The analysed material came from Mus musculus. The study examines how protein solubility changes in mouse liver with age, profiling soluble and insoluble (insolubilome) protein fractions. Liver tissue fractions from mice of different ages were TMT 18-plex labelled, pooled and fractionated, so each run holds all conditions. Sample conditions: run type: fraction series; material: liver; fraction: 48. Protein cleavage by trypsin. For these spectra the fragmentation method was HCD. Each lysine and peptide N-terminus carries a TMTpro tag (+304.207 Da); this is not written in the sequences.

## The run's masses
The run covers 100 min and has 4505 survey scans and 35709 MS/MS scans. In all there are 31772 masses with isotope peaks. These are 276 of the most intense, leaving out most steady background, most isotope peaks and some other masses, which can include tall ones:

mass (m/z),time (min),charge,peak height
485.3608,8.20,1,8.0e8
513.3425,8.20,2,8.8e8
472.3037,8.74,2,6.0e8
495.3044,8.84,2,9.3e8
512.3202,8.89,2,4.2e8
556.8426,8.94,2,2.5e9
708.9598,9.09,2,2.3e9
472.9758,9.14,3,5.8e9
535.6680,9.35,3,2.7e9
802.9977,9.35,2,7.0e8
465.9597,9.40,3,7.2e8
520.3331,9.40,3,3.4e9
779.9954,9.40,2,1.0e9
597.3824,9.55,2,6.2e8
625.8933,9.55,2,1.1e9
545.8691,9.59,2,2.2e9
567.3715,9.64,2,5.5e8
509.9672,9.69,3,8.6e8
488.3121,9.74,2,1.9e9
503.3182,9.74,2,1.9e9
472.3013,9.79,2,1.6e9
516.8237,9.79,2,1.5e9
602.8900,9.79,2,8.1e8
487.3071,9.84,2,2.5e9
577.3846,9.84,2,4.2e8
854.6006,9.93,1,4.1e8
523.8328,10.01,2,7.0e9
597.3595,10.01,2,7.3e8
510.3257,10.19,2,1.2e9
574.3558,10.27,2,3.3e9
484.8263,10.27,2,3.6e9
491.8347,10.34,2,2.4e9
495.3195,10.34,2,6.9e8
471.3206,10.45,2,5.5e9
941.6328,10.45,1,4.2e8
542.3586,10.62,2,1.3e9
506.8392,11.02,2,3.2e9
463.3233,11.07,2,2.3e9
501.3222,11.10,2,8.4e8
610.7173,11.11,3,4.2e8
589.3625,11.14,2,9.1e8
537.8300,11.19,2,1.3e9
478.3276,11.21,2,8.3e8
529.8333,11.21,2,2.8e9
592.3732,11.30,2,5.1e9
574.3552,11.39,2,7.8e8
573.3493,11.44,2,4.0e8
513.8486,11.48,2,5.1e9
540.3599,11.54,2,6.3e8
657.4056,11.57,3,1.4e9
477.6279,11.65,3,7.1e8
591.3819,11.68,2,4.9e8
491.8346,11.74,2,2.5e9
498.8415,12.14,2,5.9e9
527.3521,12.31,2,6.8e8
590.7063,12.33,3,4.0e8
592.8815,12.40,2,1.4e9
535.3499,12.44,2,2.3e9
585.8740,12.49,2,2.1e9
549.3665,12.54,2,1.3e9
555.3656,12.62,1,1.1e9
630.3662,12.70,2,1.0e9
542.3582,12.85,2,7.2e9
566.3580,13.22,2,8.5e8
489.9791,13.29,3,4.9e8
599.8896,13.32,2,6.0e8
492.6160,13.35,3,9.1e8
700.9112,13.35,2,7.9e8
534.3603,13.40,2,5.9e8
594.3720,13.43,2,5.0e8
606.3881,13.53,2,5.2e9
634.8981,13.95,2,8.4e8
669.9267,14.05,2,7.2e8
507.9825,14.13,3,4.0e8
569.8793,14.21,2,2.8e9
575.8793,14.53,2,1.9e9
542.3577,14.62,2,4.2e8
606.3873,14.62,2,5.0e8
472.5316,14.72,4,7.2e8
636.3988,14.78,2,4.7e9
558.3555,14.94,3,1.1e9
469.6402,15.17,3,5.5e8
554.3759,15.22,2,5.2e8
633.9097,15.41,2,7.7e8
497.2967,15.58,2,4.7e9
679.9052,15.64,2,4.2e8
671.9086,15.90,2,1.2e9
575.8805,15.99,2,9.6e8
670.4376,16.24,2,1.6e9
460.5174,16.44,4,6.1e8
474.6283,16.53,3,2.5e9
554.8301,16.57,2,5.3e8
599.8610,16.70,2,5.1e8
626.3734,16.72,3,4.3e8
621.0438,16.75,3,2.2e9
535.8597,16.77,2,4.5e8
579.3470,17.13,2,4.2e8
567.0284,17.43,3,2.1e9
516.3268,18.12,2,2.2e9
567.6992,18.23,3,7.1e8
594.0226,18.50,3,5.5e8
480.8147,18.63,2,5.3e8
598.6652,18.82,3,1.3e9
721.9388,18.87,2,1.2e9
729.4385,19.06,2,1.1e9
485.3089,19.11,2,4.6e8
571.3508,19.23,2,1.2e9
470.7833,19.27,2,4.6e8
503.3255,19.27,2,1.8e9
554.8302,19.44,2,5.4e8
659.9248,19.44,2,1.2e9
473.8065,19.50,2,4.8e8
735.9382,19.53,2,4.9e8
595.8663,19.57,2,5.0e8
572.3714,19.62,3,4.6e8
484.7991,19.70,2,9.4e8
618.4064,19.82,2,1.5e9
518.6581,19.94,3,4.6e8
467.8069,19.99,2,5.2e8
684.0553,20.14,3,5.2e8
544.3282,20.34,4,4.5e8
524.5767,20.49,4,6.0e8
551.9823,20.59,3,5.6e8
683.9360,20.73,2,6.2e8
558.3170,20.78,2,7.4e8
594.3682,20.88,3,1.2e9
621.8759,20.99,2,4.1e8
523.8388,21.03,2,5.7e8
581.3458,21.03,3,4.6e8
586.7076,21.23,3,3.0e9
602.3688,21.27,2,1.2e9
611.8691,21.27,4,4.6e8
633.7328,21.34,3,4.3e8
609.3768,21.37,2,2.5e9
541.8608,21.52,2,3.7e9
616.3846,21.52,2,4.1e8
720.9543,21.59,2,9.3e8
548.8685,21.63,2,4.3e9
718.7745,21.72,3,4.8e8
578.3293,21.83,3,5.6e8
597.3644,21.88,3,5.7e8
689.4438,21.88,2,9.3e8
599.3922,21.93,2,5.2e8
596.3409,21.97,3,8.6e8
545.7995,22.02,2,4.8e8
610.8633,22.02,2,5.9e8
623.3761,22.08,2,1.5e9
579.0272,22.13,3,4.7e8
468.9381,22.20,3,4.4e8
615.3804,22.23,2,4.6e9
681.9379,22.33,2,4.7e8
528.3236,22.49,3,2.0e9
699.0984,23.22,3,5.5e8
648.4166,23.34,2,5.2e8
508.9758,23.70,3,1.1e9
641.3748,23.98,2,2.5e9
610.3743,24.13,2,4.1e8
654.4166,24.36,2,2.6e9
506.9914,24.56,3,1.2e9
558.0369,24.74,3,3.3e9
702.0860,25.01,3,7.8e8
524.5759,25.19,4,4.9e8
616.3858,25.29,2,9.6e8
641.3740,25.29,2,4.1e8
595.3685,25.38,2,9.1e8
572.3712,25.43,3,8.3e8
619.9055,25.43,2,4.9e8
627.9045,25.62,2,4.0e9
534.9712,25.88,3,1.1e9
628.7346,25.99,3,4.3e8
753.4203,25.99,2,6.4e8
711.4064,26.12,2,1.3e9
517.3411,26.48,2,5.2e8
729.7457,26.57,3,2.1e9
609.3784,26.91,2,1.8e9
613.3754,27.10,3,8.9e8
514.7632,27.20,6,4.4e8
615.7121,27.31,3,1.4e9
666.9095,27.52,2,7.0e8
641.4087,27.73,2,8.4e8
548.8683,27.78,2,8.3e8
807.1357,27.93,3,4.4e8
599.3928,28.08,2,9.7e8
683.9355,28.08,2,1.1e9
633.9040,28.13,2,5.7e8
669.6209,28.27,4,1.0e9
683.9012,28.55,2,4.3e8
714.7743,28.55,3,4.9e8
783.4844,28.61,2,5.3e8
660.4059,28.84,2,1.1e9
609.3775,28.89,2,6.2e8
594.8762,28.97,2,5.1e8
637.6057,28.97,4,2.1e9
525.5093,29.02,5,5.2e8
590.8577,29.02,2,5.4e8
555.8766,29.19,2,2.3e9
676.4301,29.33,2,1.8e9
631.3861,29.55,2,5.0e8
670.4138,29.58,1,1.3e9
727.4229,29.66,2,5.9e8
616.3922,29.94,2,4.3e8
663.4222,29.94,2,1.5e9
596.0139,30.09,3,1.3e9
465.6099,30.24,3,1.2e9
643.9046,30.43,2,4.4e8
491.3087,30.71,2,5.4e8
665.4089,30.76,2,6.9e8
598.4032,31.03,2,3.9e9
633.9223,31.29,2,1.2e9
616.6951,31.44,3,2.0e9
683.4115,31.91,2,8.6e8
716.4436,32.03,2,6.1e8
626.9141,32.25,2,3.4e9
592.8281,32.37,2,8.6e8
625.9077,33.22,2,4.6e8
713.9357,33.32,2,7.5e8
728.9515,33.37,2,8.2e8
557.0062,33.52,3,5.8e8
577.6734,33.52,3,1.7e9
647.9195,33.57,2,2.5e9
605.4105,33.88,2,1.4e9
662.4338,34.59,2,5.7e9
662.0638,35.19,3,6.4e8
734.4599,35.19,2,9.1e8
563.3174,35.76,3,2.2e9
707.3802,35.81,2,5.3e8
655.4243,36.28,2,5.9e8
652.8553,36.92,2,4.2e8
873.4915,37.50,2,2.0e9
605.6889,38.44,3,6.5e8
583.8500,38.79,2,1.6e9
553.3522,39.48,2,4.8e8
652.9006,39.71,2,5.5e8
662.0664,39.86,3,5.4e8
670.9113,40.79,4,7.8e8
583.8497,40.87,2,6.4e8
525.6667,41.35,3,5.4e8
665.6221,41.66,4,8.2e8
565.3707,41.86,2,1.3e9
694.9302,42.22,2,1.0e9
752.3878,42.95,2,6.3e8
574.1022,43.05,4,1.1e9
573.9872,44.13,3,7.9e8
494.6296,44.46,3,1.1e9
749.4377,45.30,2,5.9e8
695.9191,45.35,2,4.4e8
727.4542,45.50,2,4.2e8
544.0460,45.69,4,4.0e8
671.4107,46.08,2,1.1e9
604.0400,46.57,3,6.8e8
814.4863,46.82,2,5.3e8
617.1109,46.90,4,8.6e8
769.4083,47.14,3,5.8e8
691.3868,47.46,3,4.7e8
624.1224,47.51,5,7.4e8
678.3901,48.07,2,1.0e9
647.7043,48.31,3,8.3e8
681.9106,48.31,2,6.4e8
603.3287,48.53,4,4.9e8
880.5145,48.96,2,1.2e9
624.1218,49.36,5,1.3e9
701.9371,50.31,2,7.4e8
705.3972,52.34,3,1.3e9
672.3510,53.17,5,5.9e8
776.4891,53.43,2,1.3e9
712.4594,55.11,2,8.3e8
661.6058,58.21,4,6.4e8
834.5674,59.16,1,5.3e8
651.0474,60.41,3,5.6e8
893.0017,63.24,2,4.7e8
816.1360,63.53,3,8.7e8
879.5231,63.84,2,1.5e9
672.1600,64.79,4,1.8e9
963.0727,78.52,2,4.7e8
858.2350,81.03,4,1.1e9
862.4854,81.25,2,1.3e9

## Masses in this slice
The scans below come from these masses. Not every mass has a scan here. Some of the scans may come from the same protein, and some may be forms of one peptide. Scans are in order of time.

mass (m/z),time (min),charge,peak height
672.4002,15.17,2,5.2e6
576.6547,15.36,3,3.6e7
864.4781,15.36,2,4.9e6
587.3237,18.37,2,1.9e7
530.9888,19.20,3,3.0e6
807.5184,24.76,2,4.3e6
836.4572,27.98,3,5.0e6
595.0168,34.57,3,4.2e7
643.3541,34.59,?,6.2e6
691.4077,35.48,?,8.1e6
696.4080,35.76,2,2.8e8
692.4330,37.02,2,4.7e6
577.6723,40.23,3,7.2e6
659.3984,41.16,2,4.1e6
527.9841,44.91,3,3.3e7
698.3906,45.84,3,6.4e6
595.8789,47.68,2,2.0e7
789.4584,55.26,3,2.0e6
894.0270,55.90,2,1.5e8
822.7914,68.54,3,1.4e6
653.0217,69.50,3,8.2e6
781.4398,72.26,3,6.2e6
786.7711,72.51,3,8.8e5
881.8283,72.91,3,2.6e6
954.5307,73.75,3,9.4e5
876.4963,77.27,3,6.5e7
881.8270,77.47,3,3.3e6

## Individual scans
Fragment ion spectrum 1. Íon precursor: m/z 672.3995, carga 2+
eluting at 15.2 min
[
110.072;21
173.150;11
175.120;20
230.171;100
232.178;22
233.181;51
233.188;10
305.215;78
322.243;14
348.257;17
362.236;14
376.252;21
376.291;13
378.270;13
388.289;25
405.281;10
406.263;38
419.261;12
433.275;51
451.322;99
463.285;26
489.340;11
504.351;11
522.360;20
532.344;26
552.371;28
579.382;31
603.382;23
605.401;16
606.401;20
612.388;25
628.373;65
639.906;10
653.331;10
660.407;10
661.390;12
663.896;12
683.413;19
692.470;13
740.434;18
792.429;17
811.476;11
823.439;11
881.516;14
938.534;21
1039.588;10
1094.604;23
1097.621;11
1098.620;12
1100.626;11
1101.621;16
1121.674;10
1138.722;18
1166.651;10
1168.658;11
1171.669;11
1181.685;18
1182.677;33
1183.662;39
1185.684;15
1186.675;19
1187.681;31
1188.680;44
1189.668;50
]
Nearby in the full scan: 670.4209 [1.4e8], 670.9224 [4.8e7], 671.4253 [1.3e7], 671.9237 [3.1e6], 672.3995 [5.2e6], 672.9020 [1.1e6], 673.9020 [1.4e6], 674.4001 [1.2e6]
Peptide candidates:
* TGPTMTK | 99%
Source protein: Translation initiation factor IF-3, mitochondrial (Mtif3, Q9CZD5)
Peaks accounted for: 305.215 = tag ion, 378.270 = a1, 406.263 = b1, 451.322 = y1, 463.285 = b2, 532.344 = a3, 552.371 = y2, 661.390 = b4, 663.896 = p-NH3²⁺, 683.413 = y3, 792.429 = b5, 881.516 = y5, 938.534 = y6
Apparently also in the isolation window: QVAGTMK/2 at m/z 671.91, with 603.382 = b3, 660.407 = b4, 740.434 = y4, 811.476 = y5

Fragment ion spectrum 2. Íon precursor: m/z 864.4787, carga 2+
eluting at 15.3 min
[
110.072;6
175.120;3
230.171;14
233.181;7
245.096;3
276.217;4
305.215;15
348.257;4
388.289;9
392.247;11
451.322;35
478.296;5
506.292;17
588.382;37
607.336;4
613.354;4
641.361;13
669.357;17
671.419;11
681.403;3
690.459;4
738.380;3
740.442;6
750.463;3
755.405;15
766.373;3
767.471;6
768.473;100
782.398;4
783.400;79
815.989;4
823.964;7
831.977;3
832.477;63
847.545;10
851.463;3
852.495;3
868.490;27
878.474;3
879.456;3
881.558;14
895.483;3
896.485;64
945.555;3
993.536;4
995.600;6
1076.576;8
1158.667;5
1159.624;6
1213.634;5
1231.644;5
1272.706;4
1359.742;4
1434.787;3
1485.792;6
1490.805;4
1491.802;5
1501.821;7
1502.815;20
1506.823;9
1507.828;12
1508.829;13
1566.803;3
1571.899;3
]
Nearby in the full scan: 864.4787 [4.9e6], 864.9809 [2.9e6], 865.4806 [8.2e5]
Peptide candidates:
* SNYNLPM[Oxidation]HK | 99%
Source protein: Large ribosomal subunit protein uL4 (Rpl4, Q9D8E6)
Peaks accounted for: 110.072 = immonium H, 245.096 = internal PM[Oxidation], 305.215 = tag ion, 392.247 = b1, 451.322 = y1, 478.296 = a2, 506.292 = b2, 588.382 = y2, 641.361 = a3, 669.357 = b3, 671.419 = y3-CH4SO, 755.405 = a4, 766.373 = b4-NH3, 768.473 = y4-CH4SO, 783.400 = b4, 832.477 = y4, 868.490 = a5, 878.474 = b5-H2O, 879.456 = b5-NH3, 881.558 = y5-CH4SO, 896.485 = b5, 945.555 = y5, 993.536 = b6, 995.600 = y6-CH4SO, 1076.576 = b7-CH4SO, 1158.667 = y7-CH4SO, 1213.634 = b8-CH4SO, 1272.706 = y8-CH4SO

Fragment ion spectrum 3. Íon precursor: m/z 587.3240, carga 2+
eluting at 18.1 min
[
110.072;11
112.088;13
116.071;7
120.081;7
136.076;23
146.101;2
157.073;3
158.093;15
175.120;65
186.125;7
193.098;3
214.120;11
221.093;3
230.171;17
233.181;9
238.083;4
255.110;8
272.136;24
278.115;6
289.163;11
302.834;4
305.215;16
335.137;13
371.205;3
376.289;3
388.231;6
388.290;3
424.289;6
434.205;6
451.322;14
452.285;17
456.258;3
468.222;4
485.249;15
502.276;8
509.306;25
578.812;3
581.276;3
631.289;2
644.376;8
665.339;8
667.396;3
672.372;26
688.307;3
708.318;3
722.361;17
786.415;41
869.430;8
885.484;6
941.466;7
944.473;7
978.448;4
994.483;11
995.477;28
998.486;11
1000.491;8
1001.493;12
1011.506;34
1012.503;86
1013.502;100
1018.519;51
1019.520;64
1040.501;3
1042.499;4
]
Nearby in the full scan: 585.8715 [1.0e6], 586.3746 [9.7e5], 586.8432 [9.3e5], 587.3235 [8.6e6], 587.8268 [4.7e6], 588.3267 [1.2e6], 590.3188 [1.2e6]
Peptide candidates:
* FGYNVNR | 99%
Source protein: Nucleolar protein 16 (Nop16, Q9CPT5)
Peaks accounted for: 112.088 = immonium R-NH3, 120.081 = immonium F, 136.076 = immonium Y, 158.093 = y1-NH3, 175.120 = y1, 272.136 = y2-NH3, 289.163 = y2, 305.215 = tag ion, 335.137 = internal GYN, 371.205 = y3-NH3, 388.231 = y3, 424.289 = a1, 434.205 = internal GYNV, 452.285 = b1, 485.249 = y4-NH3, 502.276 = y4, 509.306 = b2, 578.812 = p-NH3²⁺, 644.376 = a3, 665.339 = y5, 672.372 = b3, 722.361 = y6, 786.415 = b4, 885.484 = b5

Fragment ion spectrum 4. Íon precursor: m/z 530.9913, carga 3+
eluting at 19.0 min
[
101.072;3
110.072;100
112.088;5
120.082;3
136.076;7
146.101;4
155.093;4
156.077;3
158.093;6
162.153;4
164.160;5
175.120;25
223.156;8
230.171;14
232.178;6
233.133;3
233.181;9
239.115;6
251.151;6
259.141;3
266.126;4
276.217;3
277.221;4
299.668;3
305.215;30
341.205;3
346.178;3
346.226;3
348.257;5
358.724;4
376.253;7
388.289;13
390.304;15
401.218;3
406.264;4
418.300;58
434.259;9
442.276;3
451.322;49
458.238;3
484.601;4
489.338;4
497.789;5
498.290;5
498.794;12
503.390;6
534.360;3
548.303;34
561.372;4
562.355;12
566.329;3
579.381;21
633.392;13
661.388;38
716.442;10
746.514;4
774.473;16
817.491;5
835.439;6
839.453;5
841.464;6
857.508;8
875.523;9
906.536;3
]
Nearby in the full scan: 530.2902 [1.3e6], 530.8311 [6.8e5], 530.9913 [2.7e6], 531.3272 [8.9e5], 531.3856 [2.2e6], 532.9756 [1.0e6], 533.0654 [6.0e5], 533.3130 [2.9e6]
Peptide candidates:
* ENLLTHQK | 99%
Source protein: Zinc finger protein OZF (Znf146, Q8BQN6)
Peaks accounted for: 101.072 = immonium Q, 110.072 = immonium H, 239.115 = internal TH, 266.126 = internal HQ, 305.215 = tag ion, 358.724 = y3²⁺, 406.264 = a1, 434.259 = b1, 451.322 = y1, 497.789 = b6-H2O²⁺, 498.290 = b6-H2O²⁺ 13C, 548.303 = b2, 561.372 = y2-H2O, 562.355 = y2-NH3, 579.381 = y2, 633.392 = a3, 661.388 = b3, 716.442 = y3, 774.473 = b4, 817.491 = y4, 857.508 = b5-H2O, 875.523 = b5

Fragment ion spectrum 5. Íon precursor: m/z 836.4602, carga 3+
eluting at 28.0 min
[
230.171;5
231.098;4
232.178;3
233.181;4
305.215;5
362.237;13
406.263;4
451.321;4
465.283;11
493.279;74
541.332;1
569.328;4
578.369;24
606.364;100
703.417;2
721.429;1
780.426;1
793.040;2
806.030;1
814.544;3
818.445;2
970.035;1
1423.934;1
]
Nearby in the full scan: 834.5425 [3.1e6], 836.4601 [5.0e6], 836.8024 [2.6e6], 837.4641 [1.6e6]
Peptide candidates:
* TYPNSQEAENWKK | 90%
Source protein: Microtubule-actin cross-linking factor 1, isoforms 1/2/3/4 (Macf1, Q9QXZ0)
Peaks accounted for: 305.215 = tag ion, 406.263 = b1, 451.321 = y1, 541.332 = a2, 569.328 = b2, 780.426 = b4, 970.035 = y11²⁺

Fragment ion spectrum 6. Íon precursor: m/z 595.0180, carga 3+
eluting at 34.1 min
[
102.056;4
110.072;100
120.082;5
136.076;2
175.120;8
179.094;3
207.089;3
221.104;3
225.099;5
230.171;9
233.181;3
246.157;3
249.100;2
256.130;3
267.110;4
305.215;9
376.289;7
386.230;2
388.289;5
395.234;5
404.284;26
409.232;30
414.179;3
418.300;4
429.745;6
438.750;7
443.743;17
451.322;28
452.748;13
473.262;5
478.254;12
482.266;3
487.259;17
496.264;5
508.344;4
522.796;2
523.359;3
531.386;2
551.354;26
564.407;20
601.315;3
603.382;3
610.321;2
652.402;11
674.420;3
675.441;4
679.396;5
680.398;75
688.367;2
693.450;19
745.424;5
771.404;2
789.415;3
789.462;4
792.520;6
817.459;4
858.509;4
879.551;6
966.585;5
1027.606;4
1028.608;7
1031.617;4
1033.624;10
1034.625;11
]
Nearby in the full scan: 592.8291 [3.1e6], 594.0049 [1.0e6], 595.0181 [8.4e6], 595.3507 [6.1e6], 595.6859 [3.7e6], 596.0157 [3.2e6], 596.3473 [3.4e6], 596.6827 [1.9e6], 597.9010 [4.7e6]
Peptide candidates:
* VFEHSSVELK | 99%
Source protein: S-formylglutathione hydrolase (Esd, Q9R0P3)
Peaks accounted for: 102.056 = immonium E, 110.072 = immonium H, 120.082 = immonium F, 207.089 = internal HS-H2O, 225.099 = internal HS, 249.100 = internal EH-H2O, 267.110 = internal EH, 305.215 = tag ion, 376.289 = a1, 404.284 = b1, 409.232 = b4²⁺, 414.179 = internal FEH, 443.743 = b5-H2O²⁺, 451.322 = y1, 452.748 = b5²⁺, 487.259 = b6-H2O²⁺, 496.264 = b6²⁺, 523.359 = a2, 551.354 = b2, 564.407 = y2, 601.315 = b8-H2O²⁺, 610.321 = b8²⁺, 652.402 = a3, 675.441 = y3-H2O, 680.398 = b3, 693.450 = y3, 789.462 = a4, 792.520 = y4, 817.459 = b4, 879.551 = y5, 966.585 = y6
Apparently also in the isolation window: YGYTHLSAGELLR/3 at m/z 595.33, with 175.120 = y1, 688.367 = b3, 745.424 = y7, 789.415 = b4, 858.509 = y8

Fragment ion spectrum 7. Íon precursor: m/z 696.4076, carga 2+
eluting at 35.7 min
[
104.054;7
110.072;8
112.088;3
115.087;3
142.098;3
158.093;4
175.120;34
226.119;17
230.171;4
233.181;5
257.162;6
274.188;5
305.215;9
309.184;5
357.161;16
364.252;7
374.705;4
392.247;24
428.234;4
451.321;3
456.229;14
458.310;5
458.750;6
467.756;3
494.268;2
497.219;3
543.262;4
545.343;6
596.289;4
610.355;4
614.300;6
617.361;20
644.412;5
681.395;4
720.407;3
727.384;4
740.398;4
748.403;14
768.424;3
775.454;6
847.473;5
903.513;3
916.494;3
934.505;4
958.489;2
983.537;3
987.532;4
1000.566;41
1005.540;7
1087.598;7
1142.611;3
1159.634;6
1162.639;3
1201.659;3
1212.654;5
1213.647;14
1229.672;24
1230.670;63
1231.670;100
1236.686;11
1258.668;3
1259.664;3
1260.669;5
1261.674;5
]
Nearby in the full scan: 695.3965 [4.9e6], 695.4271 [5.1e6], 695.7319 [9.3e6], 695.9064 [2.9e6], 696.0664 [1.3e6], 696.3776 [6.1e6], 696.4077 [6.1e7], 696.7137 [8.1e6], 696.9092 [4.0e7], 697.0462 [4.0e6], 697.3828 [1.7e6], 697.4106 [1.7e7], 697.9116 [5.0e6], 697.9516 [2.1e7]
Peptide candidates:
* SPQMVSAIVR | 99%
Source protein: Catenin beta-1 (Ctnnb1, Q02248)
Peaks accounted for: 104.054 = immonium M, 112.088 = immonium R-NH3, 158.093 = y1-NH3, 175.120 = y1, 257.162 = y2-NH3, 274.188 = y2, 305.215 = tag ion, 357.161 = internal PQM, 364.252 = a1, 392.247 = b1, 456.229 = internal PQMV, 458.310 = y4, 543.262 = internal PQMVS, 545.343 = y5, 614.300 = internal PQMVSA, 617.361 = b3, 644.412 = y6, 720.407 = a4, 748.403 = b4, 775.454 = y7, 847.473 = b5, 903.513 = y8, 916.494 = b6-H2O, 934.505 = b6, 983.537 = y9-NH3, 987.532 = b7-H2O, 1000.566 = y9, 1005.540 = b7

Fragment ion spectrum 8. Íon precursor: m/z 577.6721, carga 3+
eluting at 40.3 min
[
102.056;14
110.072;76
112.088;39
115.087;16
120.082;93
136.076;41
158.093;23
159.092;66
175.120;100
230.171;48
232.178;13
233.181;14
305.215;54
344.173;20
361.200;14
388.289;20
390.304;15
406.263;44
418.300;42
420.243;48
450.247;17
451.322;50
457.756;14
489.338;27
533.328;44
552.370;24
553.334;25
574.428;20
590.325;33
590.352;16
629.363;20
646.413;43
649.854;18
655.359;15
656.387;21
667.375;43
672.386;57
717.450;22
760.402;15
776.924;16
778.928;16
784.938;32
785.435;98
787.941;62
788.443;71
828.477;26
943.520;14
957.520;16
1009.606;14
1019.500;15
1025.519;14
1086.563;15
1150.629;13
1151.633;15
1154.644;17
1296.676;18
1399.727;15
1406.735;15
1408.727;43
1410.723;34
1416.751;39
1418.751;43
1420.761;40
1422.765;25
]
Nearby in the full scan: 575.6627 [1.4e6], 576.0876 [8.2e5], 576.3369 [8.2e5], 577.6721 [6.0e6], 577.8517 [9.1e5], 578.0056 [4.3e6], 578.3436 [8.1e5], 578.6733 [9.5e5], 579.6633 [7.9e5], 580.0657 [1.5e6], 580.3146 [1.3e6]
Peptide candidates:
* IAREEGVPTLWR | 99%
Source protein: Mitochondrial 2-oxoglutarate/malate carrier protein (Slc25a11, Q9CR62)
Peaks accounted for: 102.056 = immonium E, 112.088 = immonium R-NH3, 158.093 = y1-NH3, 159.092 = immonium W, 175.120 = y1, 305.215 = tag ion, 344.173 = y2-NH3, 361.200 = y2, 390.304 = a1, 418.300 = b1, 489.338 = b2, 629.363 = b9²⁺, 655.359 = y5-NH3, 672.386 = y5, 828.477 = y7, 943.520 = b6-NH3, 957.520 = y8, 1086.563 = y9, 1296.676 = y11-NH3

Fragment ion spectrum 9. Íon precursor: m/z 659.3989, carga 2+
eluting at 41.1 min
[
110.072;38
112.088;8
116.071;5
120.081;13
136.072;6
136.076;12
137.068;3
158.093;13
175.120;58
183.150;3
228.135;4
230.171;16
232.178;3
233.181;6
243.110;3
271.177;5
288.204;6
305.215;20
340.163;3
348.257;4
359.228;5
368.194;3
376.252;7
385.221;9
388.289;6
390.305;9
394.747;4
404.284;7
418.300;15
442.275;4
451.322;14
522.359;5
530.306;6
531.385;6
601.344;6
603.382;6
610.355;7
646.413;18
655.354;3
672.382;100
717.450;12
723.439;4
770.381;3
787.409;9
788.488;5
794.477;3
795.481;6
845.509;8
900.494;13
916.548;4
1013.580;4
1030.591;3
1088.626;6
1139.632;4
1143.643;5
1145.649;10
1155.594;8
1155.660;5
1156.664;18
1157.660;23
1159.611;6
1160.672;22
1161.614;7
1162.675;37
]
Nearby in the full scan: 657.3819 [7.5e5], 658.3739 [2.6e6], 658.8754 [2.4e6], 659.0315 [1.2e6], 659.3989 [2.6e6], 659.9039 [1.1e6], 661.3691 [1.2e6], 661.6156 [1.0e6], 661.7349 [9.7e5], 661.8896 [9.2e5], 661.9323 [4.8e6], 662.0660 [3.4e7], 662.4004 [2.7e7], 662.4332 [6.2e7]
Peptide candidates:
* LLDAAGANLR | 99%
Source protein: Glyoxylate reductase/hydroxypyruvate reductase (Grhpr, Q91Z53)
Peaks accounted for: 112.088 = immonium R-NH3, 158.093 = y1-NH3, 175.120 = y1, 228.135 = internal NL, 243.110 = internal GAN, 271.177 = y2-NH3, 288.204 = y2, 305.215 = tag ion, 385.221 = y3-NH3, 390.305 = a1, 418.300 = b1, 530.306 = y5, 531.385 = b2, 601.344 = y6, 646.413 = b3, 655.354 = y7-NH3, 672.382 = y7, 717.450 = b4, 770.381 = y8-NH3, 787.409 = y8, 788.488 = b5, 845.509 = b6, 900.494 = y9, 916.548 = b7, 1030.591 = b8

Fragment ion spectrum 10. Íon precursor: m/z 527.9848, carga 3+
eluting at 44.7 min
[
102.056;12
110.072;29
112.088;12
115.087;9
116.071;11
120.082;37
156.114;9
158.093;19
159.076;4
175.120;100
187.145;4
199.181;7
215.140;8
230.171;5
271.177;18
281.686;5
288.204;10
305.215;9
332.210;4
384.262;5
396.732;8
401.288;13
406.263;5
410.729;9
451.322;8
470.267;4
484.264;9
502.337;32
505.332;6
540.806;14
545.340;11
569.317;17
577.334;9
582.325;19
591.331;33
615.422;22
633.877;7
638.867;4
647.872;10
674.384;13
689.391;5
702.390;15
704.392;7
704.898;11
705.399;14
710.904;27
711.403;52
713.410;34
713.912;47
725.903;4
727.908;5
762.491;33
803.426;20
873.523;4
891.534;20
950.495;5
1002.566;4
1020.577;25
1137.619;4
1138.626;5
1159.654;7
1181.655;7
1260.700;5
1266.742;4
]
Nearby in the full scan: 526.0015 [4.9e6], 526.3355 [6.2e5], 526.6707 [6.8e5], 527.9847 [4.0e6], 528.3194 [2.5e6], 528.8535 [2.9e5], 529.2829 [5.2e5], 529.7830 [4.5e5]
Peptide candidates:
* TREEFLTLIR | 99%
Source protein: GTP cyclohydrolase 1 (Gch1, Q05915)
Peaks accounted for: 102.056 = immonium E, 112.088 = immonium R-NH3, 120.082 = immonium F, 158.093 = y1-NH3, 175.120 = y1, 187.145 = internal LT-CO, 215.140 = internal LT, 271.177 = y2-NH3, 281.686 = b2²⁺, 288.204 = y2, 305.215 = tag ion, 384.262 = y3-NH3, 401.288 = y3, 406.263 = b1, 410.729 = b4²⁺, 484.264 = b5²⁺, 502.337 = y4, 540.806 = b6²⁺, 545.340 = b2-NH3, 582.325 = b7-H2O²⁺, 591.331 = b7²⁺, 615.422 = y5, 638.867 = b8-H2O²⁺, 647.872 = b8²⁺, 674.384 = b3-NH3, 762.491 = y6, 803.426 = b4-NH3, 873.523 = y7-H2O, 891.534 = y7, 950.495 = b5-NH3, 1002.566 = y8-H2O, 1020.577 = y8, 1159.654 = y9-NH3, 1181.655 = b7

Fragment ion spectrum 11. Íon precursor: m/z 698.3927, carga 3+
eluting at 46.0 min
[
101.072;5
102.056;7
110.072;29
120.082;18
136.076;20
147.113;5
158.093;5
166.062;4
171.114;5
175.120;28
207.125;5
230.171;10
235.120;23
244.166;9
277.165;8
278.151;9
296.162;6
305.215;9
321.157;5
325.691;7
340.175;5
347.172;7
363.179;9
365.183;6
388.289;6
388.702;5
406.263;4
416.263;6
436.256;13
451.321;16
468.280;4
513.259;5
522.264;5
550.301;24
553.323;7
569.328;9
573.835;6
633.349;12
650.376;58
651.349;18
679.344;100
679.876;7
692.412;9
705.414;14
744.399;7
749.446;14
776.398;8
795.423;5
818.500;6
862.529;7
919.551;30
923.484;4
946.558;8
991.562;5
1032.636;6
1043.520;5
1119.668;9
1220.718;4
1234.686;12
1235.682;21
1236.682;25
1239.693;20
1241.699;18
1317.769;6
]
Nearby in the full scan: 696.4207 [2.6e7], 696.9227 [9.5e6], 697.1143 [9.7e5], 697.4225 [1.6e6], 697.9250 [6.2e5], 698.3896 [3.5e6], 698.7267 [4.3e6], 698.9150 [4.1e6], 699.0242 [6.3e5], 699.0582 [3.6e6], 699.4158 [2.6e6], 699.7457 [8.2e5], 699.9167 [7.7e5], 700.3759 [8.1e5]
Peptide candidates:
* MNEPPTSLGLVPHQIR | 99%
Source protein: Ubiquitin-like modifier-activating enzyme ATG7 (Atg7, Q9D906)
Peaks accounted for: 101.072 = immonium Q, 102.056 = immonium E, 110.072 = immonium H, 158.093 = y1-NH3, 171.114 = internal LG, 175.120 = y1, 207.125 = internal PH-CO, 235.120 = internal PH, 277.165 = y4²⁺, 278.151 = internal PPT-H2O, 296.162 = internal PPT, 305.215 = tag ion, 325.691 = y5²⁺, 363.179 = internal PHQ, 416.263 = y3, 436.256 = b1, 550.301 = b2, 553.323 = y4, 569.328 = internal PTSLGL, 633.349 = y5-NH3, 650.376 = y5, 651.349 = a3, 679.344 = b3, 749.446 = y6, 776.398 = b4, 862.529 = y7, 919.551 = y8, 1032.636 = y9, 1043.520 = b7-H2O, 1119.668 = y10, 1220.718 = y11, 1317.769 = y12
Apparently also in the isolation window: TLGELQLYR/2 at m/z 698.91, with 692.412 = y5, 705.414 = b4, 818.500 = b5, 946.558 = b6, 991.562 = y8

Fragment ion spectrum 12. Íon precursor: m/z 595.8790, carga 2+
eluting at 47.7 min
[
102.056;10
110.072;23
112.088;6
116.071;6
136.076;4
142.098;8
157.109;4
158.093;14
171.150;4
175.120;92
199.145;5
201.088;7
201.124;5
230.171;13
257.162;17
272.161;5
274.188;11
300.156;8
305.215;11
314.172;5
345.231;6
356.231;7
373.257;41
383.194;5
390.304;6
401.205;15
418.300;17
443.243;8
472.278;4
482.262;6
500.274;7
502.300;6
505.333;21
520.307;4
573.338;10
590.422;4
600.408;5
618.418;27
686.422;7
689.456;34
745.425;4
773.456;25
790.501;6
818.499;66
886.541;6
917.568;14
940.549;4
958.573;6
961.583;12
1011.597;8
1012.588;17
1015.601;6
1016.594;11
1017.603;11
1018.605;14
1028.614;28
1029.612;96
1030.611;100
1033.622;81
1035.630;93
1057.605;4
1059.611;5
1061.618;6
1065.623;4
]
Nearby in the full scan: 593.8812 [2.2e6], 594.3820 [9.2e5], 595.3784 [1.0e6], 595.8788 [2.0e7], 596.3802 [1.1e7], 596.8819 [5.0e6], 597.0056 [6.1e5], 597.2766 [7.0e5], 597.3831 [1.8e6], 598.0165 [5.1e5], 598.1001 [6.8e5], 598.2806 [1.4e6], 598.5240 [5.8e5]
Peptide candidates:
* LSIAEVVR | 99%
Source protein: Cyclin-G-associated kinase (Gak, Q99KY4)
Peaks accounted for: 102.056 = immonium E, 112.088 = immonium R-NH3, 157.109 = y1-H2O, 158.093 = y1-NH3, 175.120 = y1, 257.162 = y2-NH3, 272.161 = internal SIA, 274.188 = y2, 300.156 = internal AEV, 305.215 = tag ion, 314.172 = internal IAE, 356.231 = y3-NH3, 373.257 = y3, 390.304 = a1, 401.205 = internal SIAE, 418.300 = b1, 502.300 = y4, 505.333 = b2, 573.338 = y5, 590.422 = a3, 600.408 = b3-H2O, 618.418 = b3, 686.422 = y6, 689.456 = b4, 773.456 = y7, 790.501 = a5, 818.499 = b5, 917.568 = b6

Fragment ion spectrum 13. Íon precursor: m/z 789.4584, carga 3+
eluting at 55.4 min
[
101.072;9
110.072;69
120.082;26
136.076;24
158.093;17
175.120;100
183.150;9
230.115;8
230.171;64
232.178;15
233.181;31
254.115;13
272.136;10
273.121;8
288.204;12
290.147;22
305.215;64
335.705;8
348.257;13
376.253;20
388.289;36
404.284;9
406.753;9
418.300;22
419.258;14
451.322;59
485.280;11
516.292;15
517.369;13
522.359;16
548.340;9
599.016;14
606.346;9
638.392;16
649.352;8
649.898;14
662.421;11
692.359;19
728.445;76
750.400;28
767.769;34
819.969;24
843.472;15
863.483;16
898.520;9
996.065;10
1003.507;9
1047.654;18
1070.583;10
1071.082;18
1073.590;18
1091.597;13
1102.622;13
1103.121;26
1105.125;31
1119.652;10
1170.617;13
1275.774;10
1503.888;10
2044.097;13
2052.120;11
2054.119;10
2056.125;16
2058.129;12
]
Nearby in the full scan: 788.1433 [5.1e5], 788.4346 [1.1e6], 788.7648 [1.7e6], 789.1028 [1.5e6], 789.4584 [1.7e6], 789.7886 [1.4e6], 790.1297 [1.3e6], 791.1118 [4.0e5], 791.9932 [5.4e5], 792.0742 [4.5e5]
Peptide candidates:
* ATESGILDKDLVNNLR | 99%
Source protein: Microtubule-actin cross-linking factor 1, isoforms 1/2/3/4 (Macf1, Q9QXZ0)
Peaks accounted for: 158.093 = y1-NH3, 175.120 = y1, 288.204 = y2, 305.215 = tag ion, 348.257 = a1, 376.253 = b1, 516.292 = y4, 606.346 = b3, 638.392 = y8²⁺, 728.445 = y6, 750.400 = b5, 819.969 = b10²⁺, 843.472 = y7, 863.483 = b6, 996.065 = y15²⁺, 1073.590 = b8-H2O, 1091.597 = b8, 1275.774 = y8, 1503.888 = y10

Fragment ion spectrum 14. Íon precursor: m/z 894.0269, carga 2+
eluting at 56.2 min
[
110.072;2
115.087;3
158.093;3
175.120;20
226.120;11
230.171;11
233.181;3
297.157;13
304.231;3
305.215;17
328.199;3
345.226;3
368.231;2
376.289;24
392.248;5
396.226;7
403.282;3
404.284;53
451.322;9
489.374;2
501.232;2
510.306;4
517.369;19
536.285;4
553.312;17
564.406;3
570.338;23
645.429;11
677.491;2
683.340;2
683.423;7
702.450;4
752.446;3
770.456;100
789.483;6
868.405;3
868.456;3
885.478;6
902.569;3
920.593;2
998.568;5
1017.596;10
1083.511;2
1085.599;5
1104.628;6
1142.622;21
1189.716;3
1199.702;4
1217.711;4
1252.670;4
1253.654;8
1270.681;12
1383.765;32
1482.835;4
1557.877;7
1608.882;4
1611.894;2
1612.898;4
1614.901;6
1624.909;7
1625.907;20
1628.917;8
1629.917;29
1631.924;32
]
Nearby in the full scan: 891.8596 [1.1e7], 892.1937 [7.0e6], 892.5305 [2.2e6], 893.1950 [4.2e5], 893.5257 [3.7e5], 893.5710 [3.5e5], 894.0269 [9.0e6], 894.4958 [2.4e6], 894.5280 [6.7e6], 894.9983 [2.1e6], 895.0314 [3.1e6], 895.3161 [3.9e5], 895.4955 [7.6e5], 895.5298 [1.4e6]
Peptide candidates:
* VIQGSLDSLPQAVR | 99%
Source protein: Phosphoenolpyruvate carboxykinase, cytosolic [GTP] (Pck1, Q9Z2V4)
Peaks accounted for: 158.093 = y1-NH3, 175.120 = y1, 226.120 = internal PQ, 297.157 = internal PQA, 305.215 = tag ion, 328.199 = y3-NH3, 345.226 = y3, 376.289 = a1, 396.226 = internal PQAV, 404.284 = b1, 489.374 = a2, 517.369 = b2, 553.312 = y5-NH3, 570.338 = y5, 645.429 = b3, 683.423 = y6, 702.450 = b4, 752.446 = y7-H2O, 770.456 = y7, 789.483 = b5, 868.456 = y8-NH3, 885.478 = y8, 902.569 = b6, 998.568 = y9, 1017.596 = b7, 1085.599 = y10, 1104.628 = b8, 1142.622 = y11, 1189.716 = a9, 1199.702 = b9-H2O, 1217.711 = b9, 1252.670 = y12-H2O, 1253.654 = y12-NH3, 1270.681 = y12, 1383.765 = y13

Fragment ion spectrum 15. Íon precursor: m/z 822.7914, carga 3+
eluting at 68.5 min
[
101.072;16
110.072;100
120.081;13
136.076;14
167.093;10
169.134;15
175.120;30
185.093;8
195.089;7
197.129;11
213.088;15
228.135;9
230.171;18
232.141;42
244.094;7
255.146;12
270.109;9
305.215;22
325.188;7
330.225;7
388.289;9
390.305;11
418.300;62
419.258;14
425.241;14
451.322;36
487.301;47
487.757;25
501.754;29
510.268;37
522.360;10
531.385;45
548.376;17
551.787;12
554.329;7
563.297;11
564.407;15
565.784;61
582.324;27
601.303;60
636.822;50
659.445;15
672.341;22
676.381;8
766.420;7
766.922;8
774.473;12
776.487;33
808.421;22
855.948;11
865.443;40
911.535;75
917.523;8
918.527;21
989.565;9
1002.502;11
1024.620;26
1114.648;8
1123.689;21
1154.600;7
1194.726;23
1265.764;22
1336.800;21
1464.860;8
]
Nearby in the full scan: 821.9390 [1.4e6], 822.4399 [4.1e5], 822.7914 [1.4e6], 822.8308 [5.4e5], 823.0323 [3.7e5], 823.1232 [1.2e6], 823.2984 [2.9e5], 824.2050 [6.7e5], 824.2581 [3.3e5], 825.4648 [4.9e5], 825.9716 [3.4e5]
Peptide candidates:
* NYPEGHQAAAVLPVLDLAQR | 99%
Source protein: NADH dehydrogenase [ubiquinone] flavoprotein 2, mitochondrial (Ndufv2, Q9D6J6)
Peaks accounted for: 101.072 = immonium Q, 110.072 = immonium H, 136.076 = immonium Y, 167.093 = internal GH-CO, 169.134 = internal PV-CO, 175.120 = y1, 195.089 = internal GH, 197.129 = internal PV, 305.215 = tag ion, 419.258 = b1, 425.241 = internal PVLD, 487.301 = y4, 501.754 = b6²⁺, 554.329 = a2, 565.784 = b7²⁺, 582.324 = b2, 601.303 = b8²⁺, 636.822 = b9²⁺, 672.341 = b10²⁺, 808.421 = b4, 865.443 = b5, 911.535 = y8, 1002.502 = b6, 1024.620 = y9, 1123.689 = y10, 1194.726 = y11, 1265.764 = y12, 1336.800 = y13, 1464.860 = y14

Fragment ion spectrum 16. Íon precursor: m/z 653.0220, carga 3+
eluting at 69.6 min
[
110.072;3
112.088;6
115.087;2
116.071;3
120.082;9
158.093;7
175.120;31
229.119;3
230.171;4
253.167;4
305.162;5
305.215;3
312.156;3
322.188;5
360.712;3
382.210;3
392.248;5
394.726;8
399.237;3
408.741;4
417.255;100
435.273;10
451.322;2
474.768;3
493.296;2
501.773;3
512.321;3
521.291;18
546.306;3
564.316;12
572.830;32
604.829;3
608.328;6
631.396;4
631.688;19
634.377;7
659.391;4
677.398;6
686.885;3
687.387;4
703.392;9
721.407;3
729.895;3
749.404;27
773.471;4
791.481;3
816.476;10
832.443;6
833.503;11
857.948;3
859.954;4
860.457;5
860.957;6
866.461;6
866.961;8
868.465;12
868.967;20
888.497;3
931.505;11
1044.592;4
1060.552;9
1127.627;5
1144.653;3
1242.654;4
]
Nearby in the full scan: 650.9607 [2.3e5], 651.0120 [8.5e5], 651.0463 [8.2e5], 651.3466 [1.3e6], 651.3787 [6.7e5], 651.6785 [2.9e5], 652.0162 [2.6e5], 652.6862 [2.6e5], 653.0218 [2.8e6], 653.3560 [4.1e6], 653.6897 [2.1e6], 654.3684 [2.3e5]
Peptide candidates:
* SELDM[Oxidation]LDIREIFR | 99%
Source protein: Annexin A6 (Anxa6, P14824)
Peaks accounted for: 112.088 = immonium R-NH3, 120.082 = immonium F, 158.093 = y1-NH3, 175.120 = y1, 229.119 = internal LD, 305.162 = y2-NH3, 305.215 = tag ion, 322.188 = y2, 360.712 = y5²⁺, 392.248 = b1, 399.237 = internal IRE, 408.741 = y6-NH3²⁺, 417.255 = y6²⁺, 435.273 = y3, 474.768 = y7²⁺, 493.296 = a2, 512.321 = internal IREI, 521.291 = b2, 546.306 = y4-H2O, 564.316 = y4, 572.830 = y9-CH4SO²⁺, 604.829 = y9²⁺, 631.688 = p-CH4SO³⁺, 634.377 = b3, 703.392 = y5-NH3, 721.407 = a4, 749.404 = b4, 816.476 = y6-NH3, 832.443 = b5-CH4SO, 833.503 = y6, 931.505 = y7-NH3, 1044.592 = y8-NH3, 1060.552 = b7-CH4SO, 1144.653 = y9-CH4SO

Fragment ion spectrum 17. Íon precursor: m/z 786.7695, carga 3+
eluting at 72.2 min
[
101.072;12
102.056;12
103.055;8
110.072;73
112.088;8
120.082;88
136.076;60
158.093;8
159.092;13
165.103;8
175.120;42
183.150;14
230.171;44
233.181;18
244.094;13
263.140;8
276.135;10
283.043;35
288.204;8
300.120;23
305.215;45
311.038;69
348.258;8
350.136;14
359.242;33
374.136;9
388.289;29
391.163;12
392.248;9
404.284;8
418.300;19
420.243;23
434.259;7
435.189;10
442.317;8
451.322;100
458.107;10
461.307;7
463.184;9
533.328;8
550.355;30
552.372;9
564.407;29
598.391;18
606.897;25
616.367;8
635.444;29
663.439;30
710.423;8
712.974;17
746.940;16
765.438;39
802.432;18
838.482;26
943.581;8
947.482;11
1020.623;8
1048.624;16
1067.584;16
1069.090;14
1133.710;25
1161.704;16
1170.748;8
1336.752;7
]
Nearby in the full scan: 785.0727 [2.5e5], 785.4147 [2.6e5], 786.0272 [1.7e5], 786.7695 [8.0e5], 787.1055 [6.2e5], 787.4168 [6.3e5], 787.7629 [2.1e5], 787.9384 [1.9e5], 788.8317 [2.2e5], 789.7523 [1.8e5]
Peptide candidates:
* DLM[Oxidation]ADLKSEISGDLAR | 90%
Source protein: Annexin A6 (Anxa6, P14824)
Peaks accounted for: 102.056 = immonium E, 112.088 = immonium R-NH3, 158.093 = y1-NH3, 175.120 = y1, 305.215 = tag ion, 359.242 = y3, 392.248 = a1, 420.243 = b1, 533.328 = b2, 616.367 = b3-CH4SO, 746.940 = y11²⁺, 765.438 = p-CH4SO³⁺, 802.432 = b5-CH4SO, 947.482 = y9

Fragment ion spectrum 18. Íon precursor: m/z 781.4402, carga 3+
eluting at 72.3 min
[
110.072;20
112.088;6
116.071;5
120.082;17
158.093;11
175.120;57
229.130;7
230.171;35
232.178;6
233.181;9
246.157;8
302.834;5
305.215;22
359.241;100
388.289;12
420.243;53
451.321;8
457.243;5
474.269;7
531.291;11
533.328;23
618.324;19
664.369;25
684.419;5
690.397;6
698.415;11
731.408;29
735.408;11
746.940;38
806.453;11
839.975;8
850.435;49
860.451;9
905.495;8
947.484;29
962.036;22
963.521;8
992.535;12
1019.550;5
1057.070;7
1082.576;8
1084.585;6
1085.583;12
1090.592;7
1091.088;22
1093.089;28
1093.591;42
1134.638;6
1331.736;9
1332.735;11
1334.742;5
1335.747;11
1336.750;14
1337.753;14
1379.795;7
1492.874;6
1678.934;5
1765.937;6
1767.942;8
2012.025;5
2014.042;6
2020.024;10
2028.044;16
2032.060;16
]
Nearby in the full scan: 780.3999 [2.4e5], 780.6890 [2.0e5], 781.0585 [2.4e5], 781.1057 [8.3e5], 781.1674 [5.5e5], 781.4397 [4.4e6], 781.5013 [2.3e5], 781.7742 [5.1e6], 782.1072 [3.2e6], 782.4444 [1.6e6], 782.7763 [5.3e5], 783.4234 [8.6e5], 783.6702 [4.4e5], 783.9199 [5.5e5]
Relative to scan 17, this peptide measures about 15.99 Da lighter. Recurring here: that scan's b1, b2, y1, y3, y9 and y11²⁺.
Peptide candidates:
* DLMADLKSEISGDLAR | 99%
Source protein: Annexin A6 (Anxa6, P14824)
Peaks accounted for: 112.088 = immonium R-NH3, 158.093 = y1-NH3, 175.120 = y1, 229.130 = y2-NH3, 246.157 = y2, 305.215 = tag ion, 359.241 = y3, 420.243 = b1, 457.243 = y4-NH3, 474.269 = y4, 531.291 = y5, 533.328 = b2, 618.324 = y6, 664.369 = b3, 690.397 = y10²⁺, 698.415 = b7²⁺, 731.408 = y7, 735.408 = b4, 746.940 = y11²⁺, 806.453 = b9²⁺, 839.975 = y13²⁺, 850.435 = b5, 860.451 = y8, 905.495 = y14²⁺, 947.484 = y9, 962.036 = y15²⁺, 963.521 = b6, 992.535 = b13²⁺, 1379.795 = y10, 1492.874 = y11, 1678.934 = y13

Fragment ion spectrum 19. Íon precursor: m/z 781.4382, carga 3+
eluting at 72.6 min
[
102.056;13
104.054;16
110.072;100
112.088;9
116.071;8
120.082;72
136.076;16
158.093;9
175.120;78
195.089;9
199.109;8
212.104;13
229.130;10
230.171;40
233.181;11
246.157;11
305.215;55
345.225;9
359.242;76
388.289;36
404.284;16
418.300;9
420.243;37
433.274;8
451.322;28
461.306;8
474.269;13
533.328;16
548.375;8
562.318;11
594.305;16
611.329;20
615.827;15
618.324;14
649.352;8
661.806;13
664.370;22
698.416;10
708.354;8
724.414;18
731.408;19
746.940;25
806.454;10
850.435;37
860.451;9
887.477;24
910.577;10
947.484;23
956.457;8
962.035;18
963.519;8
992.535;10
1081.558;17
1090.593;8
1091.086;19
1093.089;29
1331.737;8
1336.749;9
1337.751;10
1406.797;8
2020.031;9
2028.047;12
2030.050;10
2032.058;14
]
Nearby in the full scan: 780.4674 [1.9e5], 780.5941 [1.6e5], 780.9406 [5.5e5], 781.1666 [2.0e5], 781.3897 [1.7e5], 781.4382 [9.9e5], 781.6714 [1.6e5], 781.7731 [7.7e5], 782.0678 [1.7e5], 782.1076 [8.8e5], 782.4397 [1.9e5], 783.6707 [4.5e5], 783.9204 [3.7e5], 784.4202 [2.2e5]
The same precursor as scan 18 and at about the same time. Recurring here: scan 18's y3, y4, y6, y7, y8, y9, y11²⁺ and y15²⁺.
Peptide candidates:
* DLMADLKSEISGDLAR | 99%
Source protein: Annexin A6 (Anxa6, P14824)
Peaks accounted for: 102.056 = immonium E, 104.054 = immonium M, 112.088 = immonium R-NH3, 158.093 = y1-NH3, 175.120 = y1, 229.130 = y2-NH3, 246.157 = y2, 305.215 = tag ion, 359.242 = y3, 420.243 = b1, 474.269 = y4, 533.328 = b2, 618.324 = y6, 664.370 = b3, 698.416 = b7²⁺, 731.408 = y7, 746.940 = y11²⁺, 806.454 = b9²⁺, 850.435 = b5, 860.451 = y8, 947.484 = y9, 962.035 = y15²⁺, 963.519 = b6, 992.535 = b13²⁺

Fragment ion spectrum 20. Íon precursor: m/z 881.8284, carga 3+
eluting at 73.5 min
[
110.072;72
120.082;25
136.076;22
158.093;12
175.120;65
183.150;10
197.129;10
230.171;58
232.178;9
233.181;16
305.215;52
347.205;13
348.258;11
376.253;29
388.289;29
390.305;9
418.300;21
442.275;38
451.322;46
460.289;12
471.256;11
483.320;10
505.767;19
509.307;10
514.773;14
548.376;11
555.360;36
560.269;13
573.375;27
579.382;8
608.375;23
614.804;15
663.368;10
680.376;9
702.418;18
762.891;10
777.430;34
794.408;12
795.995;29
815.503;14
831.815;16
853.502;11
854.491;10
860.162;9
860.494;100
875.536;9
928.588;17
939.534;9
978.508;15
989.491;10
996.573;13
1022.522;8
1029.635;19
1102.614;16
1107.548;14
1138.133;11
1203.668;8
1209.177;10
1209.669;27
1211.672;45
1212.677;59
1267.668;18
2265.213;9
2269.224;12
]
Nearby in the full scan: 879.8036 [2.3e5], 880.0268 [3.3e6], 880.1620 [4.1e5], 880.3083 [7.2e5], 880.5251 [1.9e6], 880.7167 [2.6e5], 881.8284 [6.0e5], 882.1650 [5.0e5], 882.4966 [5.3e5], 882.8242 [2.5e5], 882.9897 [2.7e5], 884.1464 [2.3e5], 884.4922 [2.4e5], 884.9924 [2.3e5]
Peptide candidates:
* AM[Oxidation]EGAGTDEKTLIEILATR | 99%
Source protein: Annexin A6 (Anxa6, P14824)
Peaks accounted for: 158.093 = y1-NH3, 175.120 = y1, 305.215 = tag ion, 347.205 = y3, 348.258 = a1, 376.253 = b1, 442.275 = y4-H2O, 460.289 = y4, 555.360 = y5-H2O, 573.375 = y5, 702.418 = y6, 795.995 = y11²⁺, 815.503 = y7, 853.502 = y12²⁺, 860.494 = p-CH4SO³⁺, 928.588 = y8, 989.491 = b8-CH4SO, 996.573 = y16²⁺, 1029.635 = y9

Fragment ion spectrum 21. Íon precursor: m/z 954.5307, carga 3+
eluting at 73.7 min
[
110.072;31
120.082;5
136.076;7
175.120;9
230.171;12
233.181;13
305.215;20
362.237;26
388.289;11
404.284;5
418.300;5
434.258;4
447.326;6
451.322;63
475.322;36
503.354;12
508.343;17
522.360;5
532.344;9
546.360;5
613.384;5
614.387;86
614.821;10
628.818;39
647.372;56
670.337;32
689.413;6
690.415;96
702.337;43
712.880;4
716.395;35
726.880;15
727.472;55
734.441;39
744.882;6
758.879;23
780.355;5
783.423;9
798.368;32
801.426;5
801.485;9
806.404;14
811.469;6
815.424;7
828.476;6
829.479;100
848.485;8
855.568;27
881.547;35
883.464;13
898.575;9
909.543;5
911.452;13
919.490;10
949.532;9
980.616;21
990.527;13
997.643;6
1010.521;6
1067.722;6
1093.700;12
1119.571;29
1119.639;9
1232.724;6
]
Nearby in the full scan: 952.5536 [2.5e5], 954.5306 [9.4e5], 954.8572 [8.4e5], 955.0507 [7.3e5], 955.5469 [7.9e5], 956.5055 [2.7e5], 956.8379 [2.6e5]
Peptide candidates:
* EEGWLAEHM[Oxidation]LILGITNPEGK | 90%
Source protein: Phosphoenolpyruvate carboxykinase, cytosolic [GTP] (Pck1, Q9Z2V4)
Peaks accounted for: 110.072 = immonium H, 305.215 = tag ion, 434.258 = b1, 451.322 = y1, 508.343 = y2, 628.818 = b8²⁺, 702.337 = b9²⁺, 734.441 = y4, 758.879 = b10²⁺, 806.404 = b4, 815.424 = b11²⁺, 848.485 = y5, 919.490 = b5, 949.532 = y6, 990.527 = b6, 1119.571 = b7, 1119.639 = y8, 1232.724 = y9

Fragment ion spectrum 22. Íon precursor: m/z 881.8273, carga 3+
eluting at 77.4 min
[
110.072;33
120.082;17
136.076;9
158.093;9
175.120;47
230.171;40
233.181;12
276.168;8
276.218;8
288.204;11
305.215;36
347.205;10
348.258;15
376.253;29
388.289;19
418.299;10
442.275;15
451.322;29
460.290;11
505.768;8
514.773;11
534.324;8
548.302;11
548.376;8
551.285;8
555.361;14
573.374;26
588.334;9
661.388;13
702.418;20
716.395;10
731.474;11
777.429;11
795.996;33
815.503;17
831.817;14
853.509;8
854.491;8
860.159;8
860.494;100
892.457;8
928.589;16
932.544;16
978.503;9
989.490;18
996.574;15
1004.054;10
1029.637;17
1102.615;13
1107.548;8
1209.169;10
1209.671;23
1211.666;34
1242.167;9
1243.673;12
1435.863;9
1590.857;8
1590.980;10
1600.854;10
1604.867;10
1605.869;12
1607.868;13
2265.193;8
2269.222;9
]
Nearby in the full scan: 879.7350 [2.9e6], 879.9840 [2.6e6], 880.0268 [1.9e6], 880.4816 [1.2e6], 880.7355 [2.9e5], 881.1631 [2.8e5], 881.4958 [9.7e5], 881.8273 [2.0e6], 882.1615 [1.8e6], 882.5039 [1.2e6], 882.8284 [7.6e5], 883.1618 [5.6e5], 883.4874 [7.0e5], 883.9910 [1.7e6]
Same precursor as scan 20, but 4 min later. The peaks in common include scan 20's y5, y6, y7, y8, y9, y11²⁺, y12²⁺ and y16²⁺.
Peptide candidates:
* AM[Oxidation]EGAGTDEKTLIEILATR | 99%
Source protein: Annexin A6 (Anxa6, P14824)
Peaks accounted for: 158.093 = y1-NH3, 175.120 = y1, 276.168 = y2, 305.215 = tag ion, 347.205 = y3, 348.258 = a1, 376.253 = b1, 442.275 = y4-H2O, 460.290 = y4, 555.361 = y5-H2O, 573.374 = y5, 588.334 = b3-CH4SO, 702.418 = y6, 716.395 = b5-CH4SO, 731.474 = y10²⁺, 795.996 = y11²⁺, 815.503 = y7, 853.509 = y12²⁺, 860.494 = p-CH4SO³⁺, 928.589 = y8, 932.544 = y14²⁺, 989.490 = b8-CH4SO, 996.574 = y16²⁺, 1029.637 = y9, 1590.980 = y11

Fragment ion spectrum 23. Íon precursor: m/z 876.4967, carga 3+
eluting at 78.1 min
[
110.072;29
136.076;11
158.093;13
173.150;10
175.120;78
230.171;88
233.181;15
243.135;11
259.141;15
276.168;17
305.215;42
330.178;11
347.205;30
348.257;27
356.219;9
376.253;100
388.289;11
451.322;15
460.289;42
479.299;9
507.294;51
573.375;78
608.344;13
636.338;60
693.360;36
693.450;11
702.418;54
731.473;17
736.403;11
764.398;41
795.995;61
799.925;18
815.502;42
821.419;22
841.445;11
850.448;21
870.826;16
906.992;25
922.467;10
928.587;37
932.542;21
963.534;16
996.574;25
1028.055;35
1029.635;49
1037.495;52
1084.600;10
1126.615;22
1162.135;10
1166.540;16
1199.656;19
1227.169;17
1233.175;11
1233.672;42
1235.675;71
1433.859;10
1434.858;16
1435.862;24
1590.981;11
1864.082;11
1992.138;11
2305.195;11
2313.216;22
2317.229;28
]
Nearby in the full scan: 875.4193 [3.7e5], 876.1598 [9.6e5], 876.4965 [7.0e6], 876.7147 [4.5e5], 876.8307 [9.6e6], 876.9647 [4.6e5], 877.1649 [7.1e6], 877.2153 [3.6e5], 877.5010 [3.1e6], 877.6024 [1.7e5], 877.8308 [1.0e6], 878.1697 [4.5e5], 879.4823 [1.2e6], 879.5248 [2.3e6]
Relative to scan 22, this peptide measures about 15.99 Da lighter. The peaks in common include scan 22's y7, y8, y9, y10²⁺, y11, y11²⁺, y14²⁺ and y16²⁺.
Peptide candidates:
* AMEGAGTDEKTLIEILATR | 99%
Source protein: Annexin A6 (Anxa6, P14824)
Peaks accounted for: 158.093 = y1-NH3, 175.120 = y1, 243.135 = internal IE, 259.141 = y2-NH3, 276.168 = y2, 305.215 = tag ion, 330.178 = y3-NH3, 347.205 = y3, 348.257 = a1, 356.219 = internal LIE, 376.253 = b1, 460.289 = y4, 479.299 = a2, 507.294 = b2, 573.375 = y5, 608.344 = a3, 636.338 = b3, 693.360 = b4, 702.418 = y6, 731.473 = y10²⁺, 736.403 = a5, 764.398 = b5, 795.995 = y11²⁺, 799.925 = b10²⁺, 815.502 = y7, 821.419 = b6, 841.445 = b11-H2O²⁺, 850.448 = b11²⁺, 870.826 = p-NH3³⁺, 906.992 = b12²⁺, 922.467 = b7, 928.587 = y8, 932.542 = y14²⁺, 963.534 = b13²⁺, 996.574 = y16²⁺, 1028.055 = b14²⁺, 1029.635 = y9, 1037.495 = b8, 1084.600 = b15²⁺, 1126.615 = y18²⁺, 1166.540 = b9, 1590.981 = y11, 1864.082 = y14, 1992.138 = y16

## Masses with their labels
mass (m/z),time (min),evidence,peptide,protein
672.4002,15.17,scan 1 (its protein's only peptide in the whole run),TGPTMTK,Mtif3 (rests on one peptide)
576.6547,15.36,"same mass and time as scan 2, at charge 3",SNYNLPM[Oxidation]HK,Rpl4
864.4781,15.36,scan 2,SNYNLPM[Oxidation]HK,Rpl4
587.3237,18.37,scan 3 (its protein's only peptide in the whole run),FGYNVNR,Nop16 (rests on one peptide)
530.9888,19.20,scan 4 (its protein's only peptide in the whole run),ENLLTHQK,Znf146 (rests on one peptide)
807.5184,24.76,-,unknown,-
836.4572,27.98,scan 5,TYPNSQEAENWKK,Macf1
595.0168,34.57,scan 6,VFEHSSVELK,Esd
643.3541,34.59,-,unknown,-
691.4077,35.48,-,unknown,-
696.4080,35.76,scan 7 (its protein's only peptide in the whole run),SPQMVSAIVR,Ctnnb1 (rests on one peptide)
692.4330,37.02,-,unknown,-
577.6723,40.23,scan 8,IAREEGVPTLWR,Slc25a11
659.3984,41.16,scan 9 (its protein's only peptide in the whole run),LLDAAGANLR,Grhpr (rests on one peptide)
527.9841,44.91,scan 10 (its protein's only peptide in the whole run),TREEFLTLIR,Gch1 (rests on one peptide)
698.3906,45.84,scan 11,MNEPPTSLGLVPHQIR,Atg7
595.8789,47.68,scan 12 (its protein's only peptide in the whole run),LSIAEVVR,Gak (rests on one peptide)
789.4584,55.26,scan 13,ATESGILDKDLVNNLR,Macf1
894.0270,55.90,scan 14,VIQGSLDSLPQAVR,Pck1
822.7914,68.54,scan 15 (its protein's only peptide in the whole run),NYPEGHQAAAVLPVLDLAQR,Ndufv2 (rests on one peptide)
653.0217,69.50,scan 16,SELDM[Oxidation]LDIREIFR,Anxa6
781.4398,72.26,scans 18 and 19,DLMADLKSEISGDLAR,Anxa6
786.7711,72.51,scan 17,DLM[Oxidation]ADLKSEISGDLAR,Anxa6
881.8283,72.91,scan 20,AM[Oxidation]EGAGTDEKTLIEILATR,Anxa6
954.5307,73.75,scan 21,EEGWLAEHM[Oxidation]LILGITNPEGK,Pck1
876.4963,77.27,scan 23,AMEGAGTDEKTLIEILATR,Anxa6
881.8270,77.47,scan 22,AM[Oxidation]EGAGTDEKTLIEILATR,Anxa6

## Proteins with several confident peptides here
- Scans 5 and 13: 2 peptides of Microtubule-actin cross-linking factor 1, isoforms 1/2/3/4 (Macf1, Q9QXZ0). These scans cover residues 1908-1923 and 4499-4511 of its 7354 residues.
- Scans 14 and 21: 2 peptides of Phosphoenolpyruvate carboxykinase, cytosolic [GTP] (Pck1, Q9Z2V4). These scans cover residues 15-28 and 257-276 of its 622 residues.
- Scans 16, 17, 18, 19, 20, 22 and 23: 3 peptides of Annexin A6 (Anxa6, P14824). These scans cover residues 282-294, 412-427 and 447-465 of its 673 residues.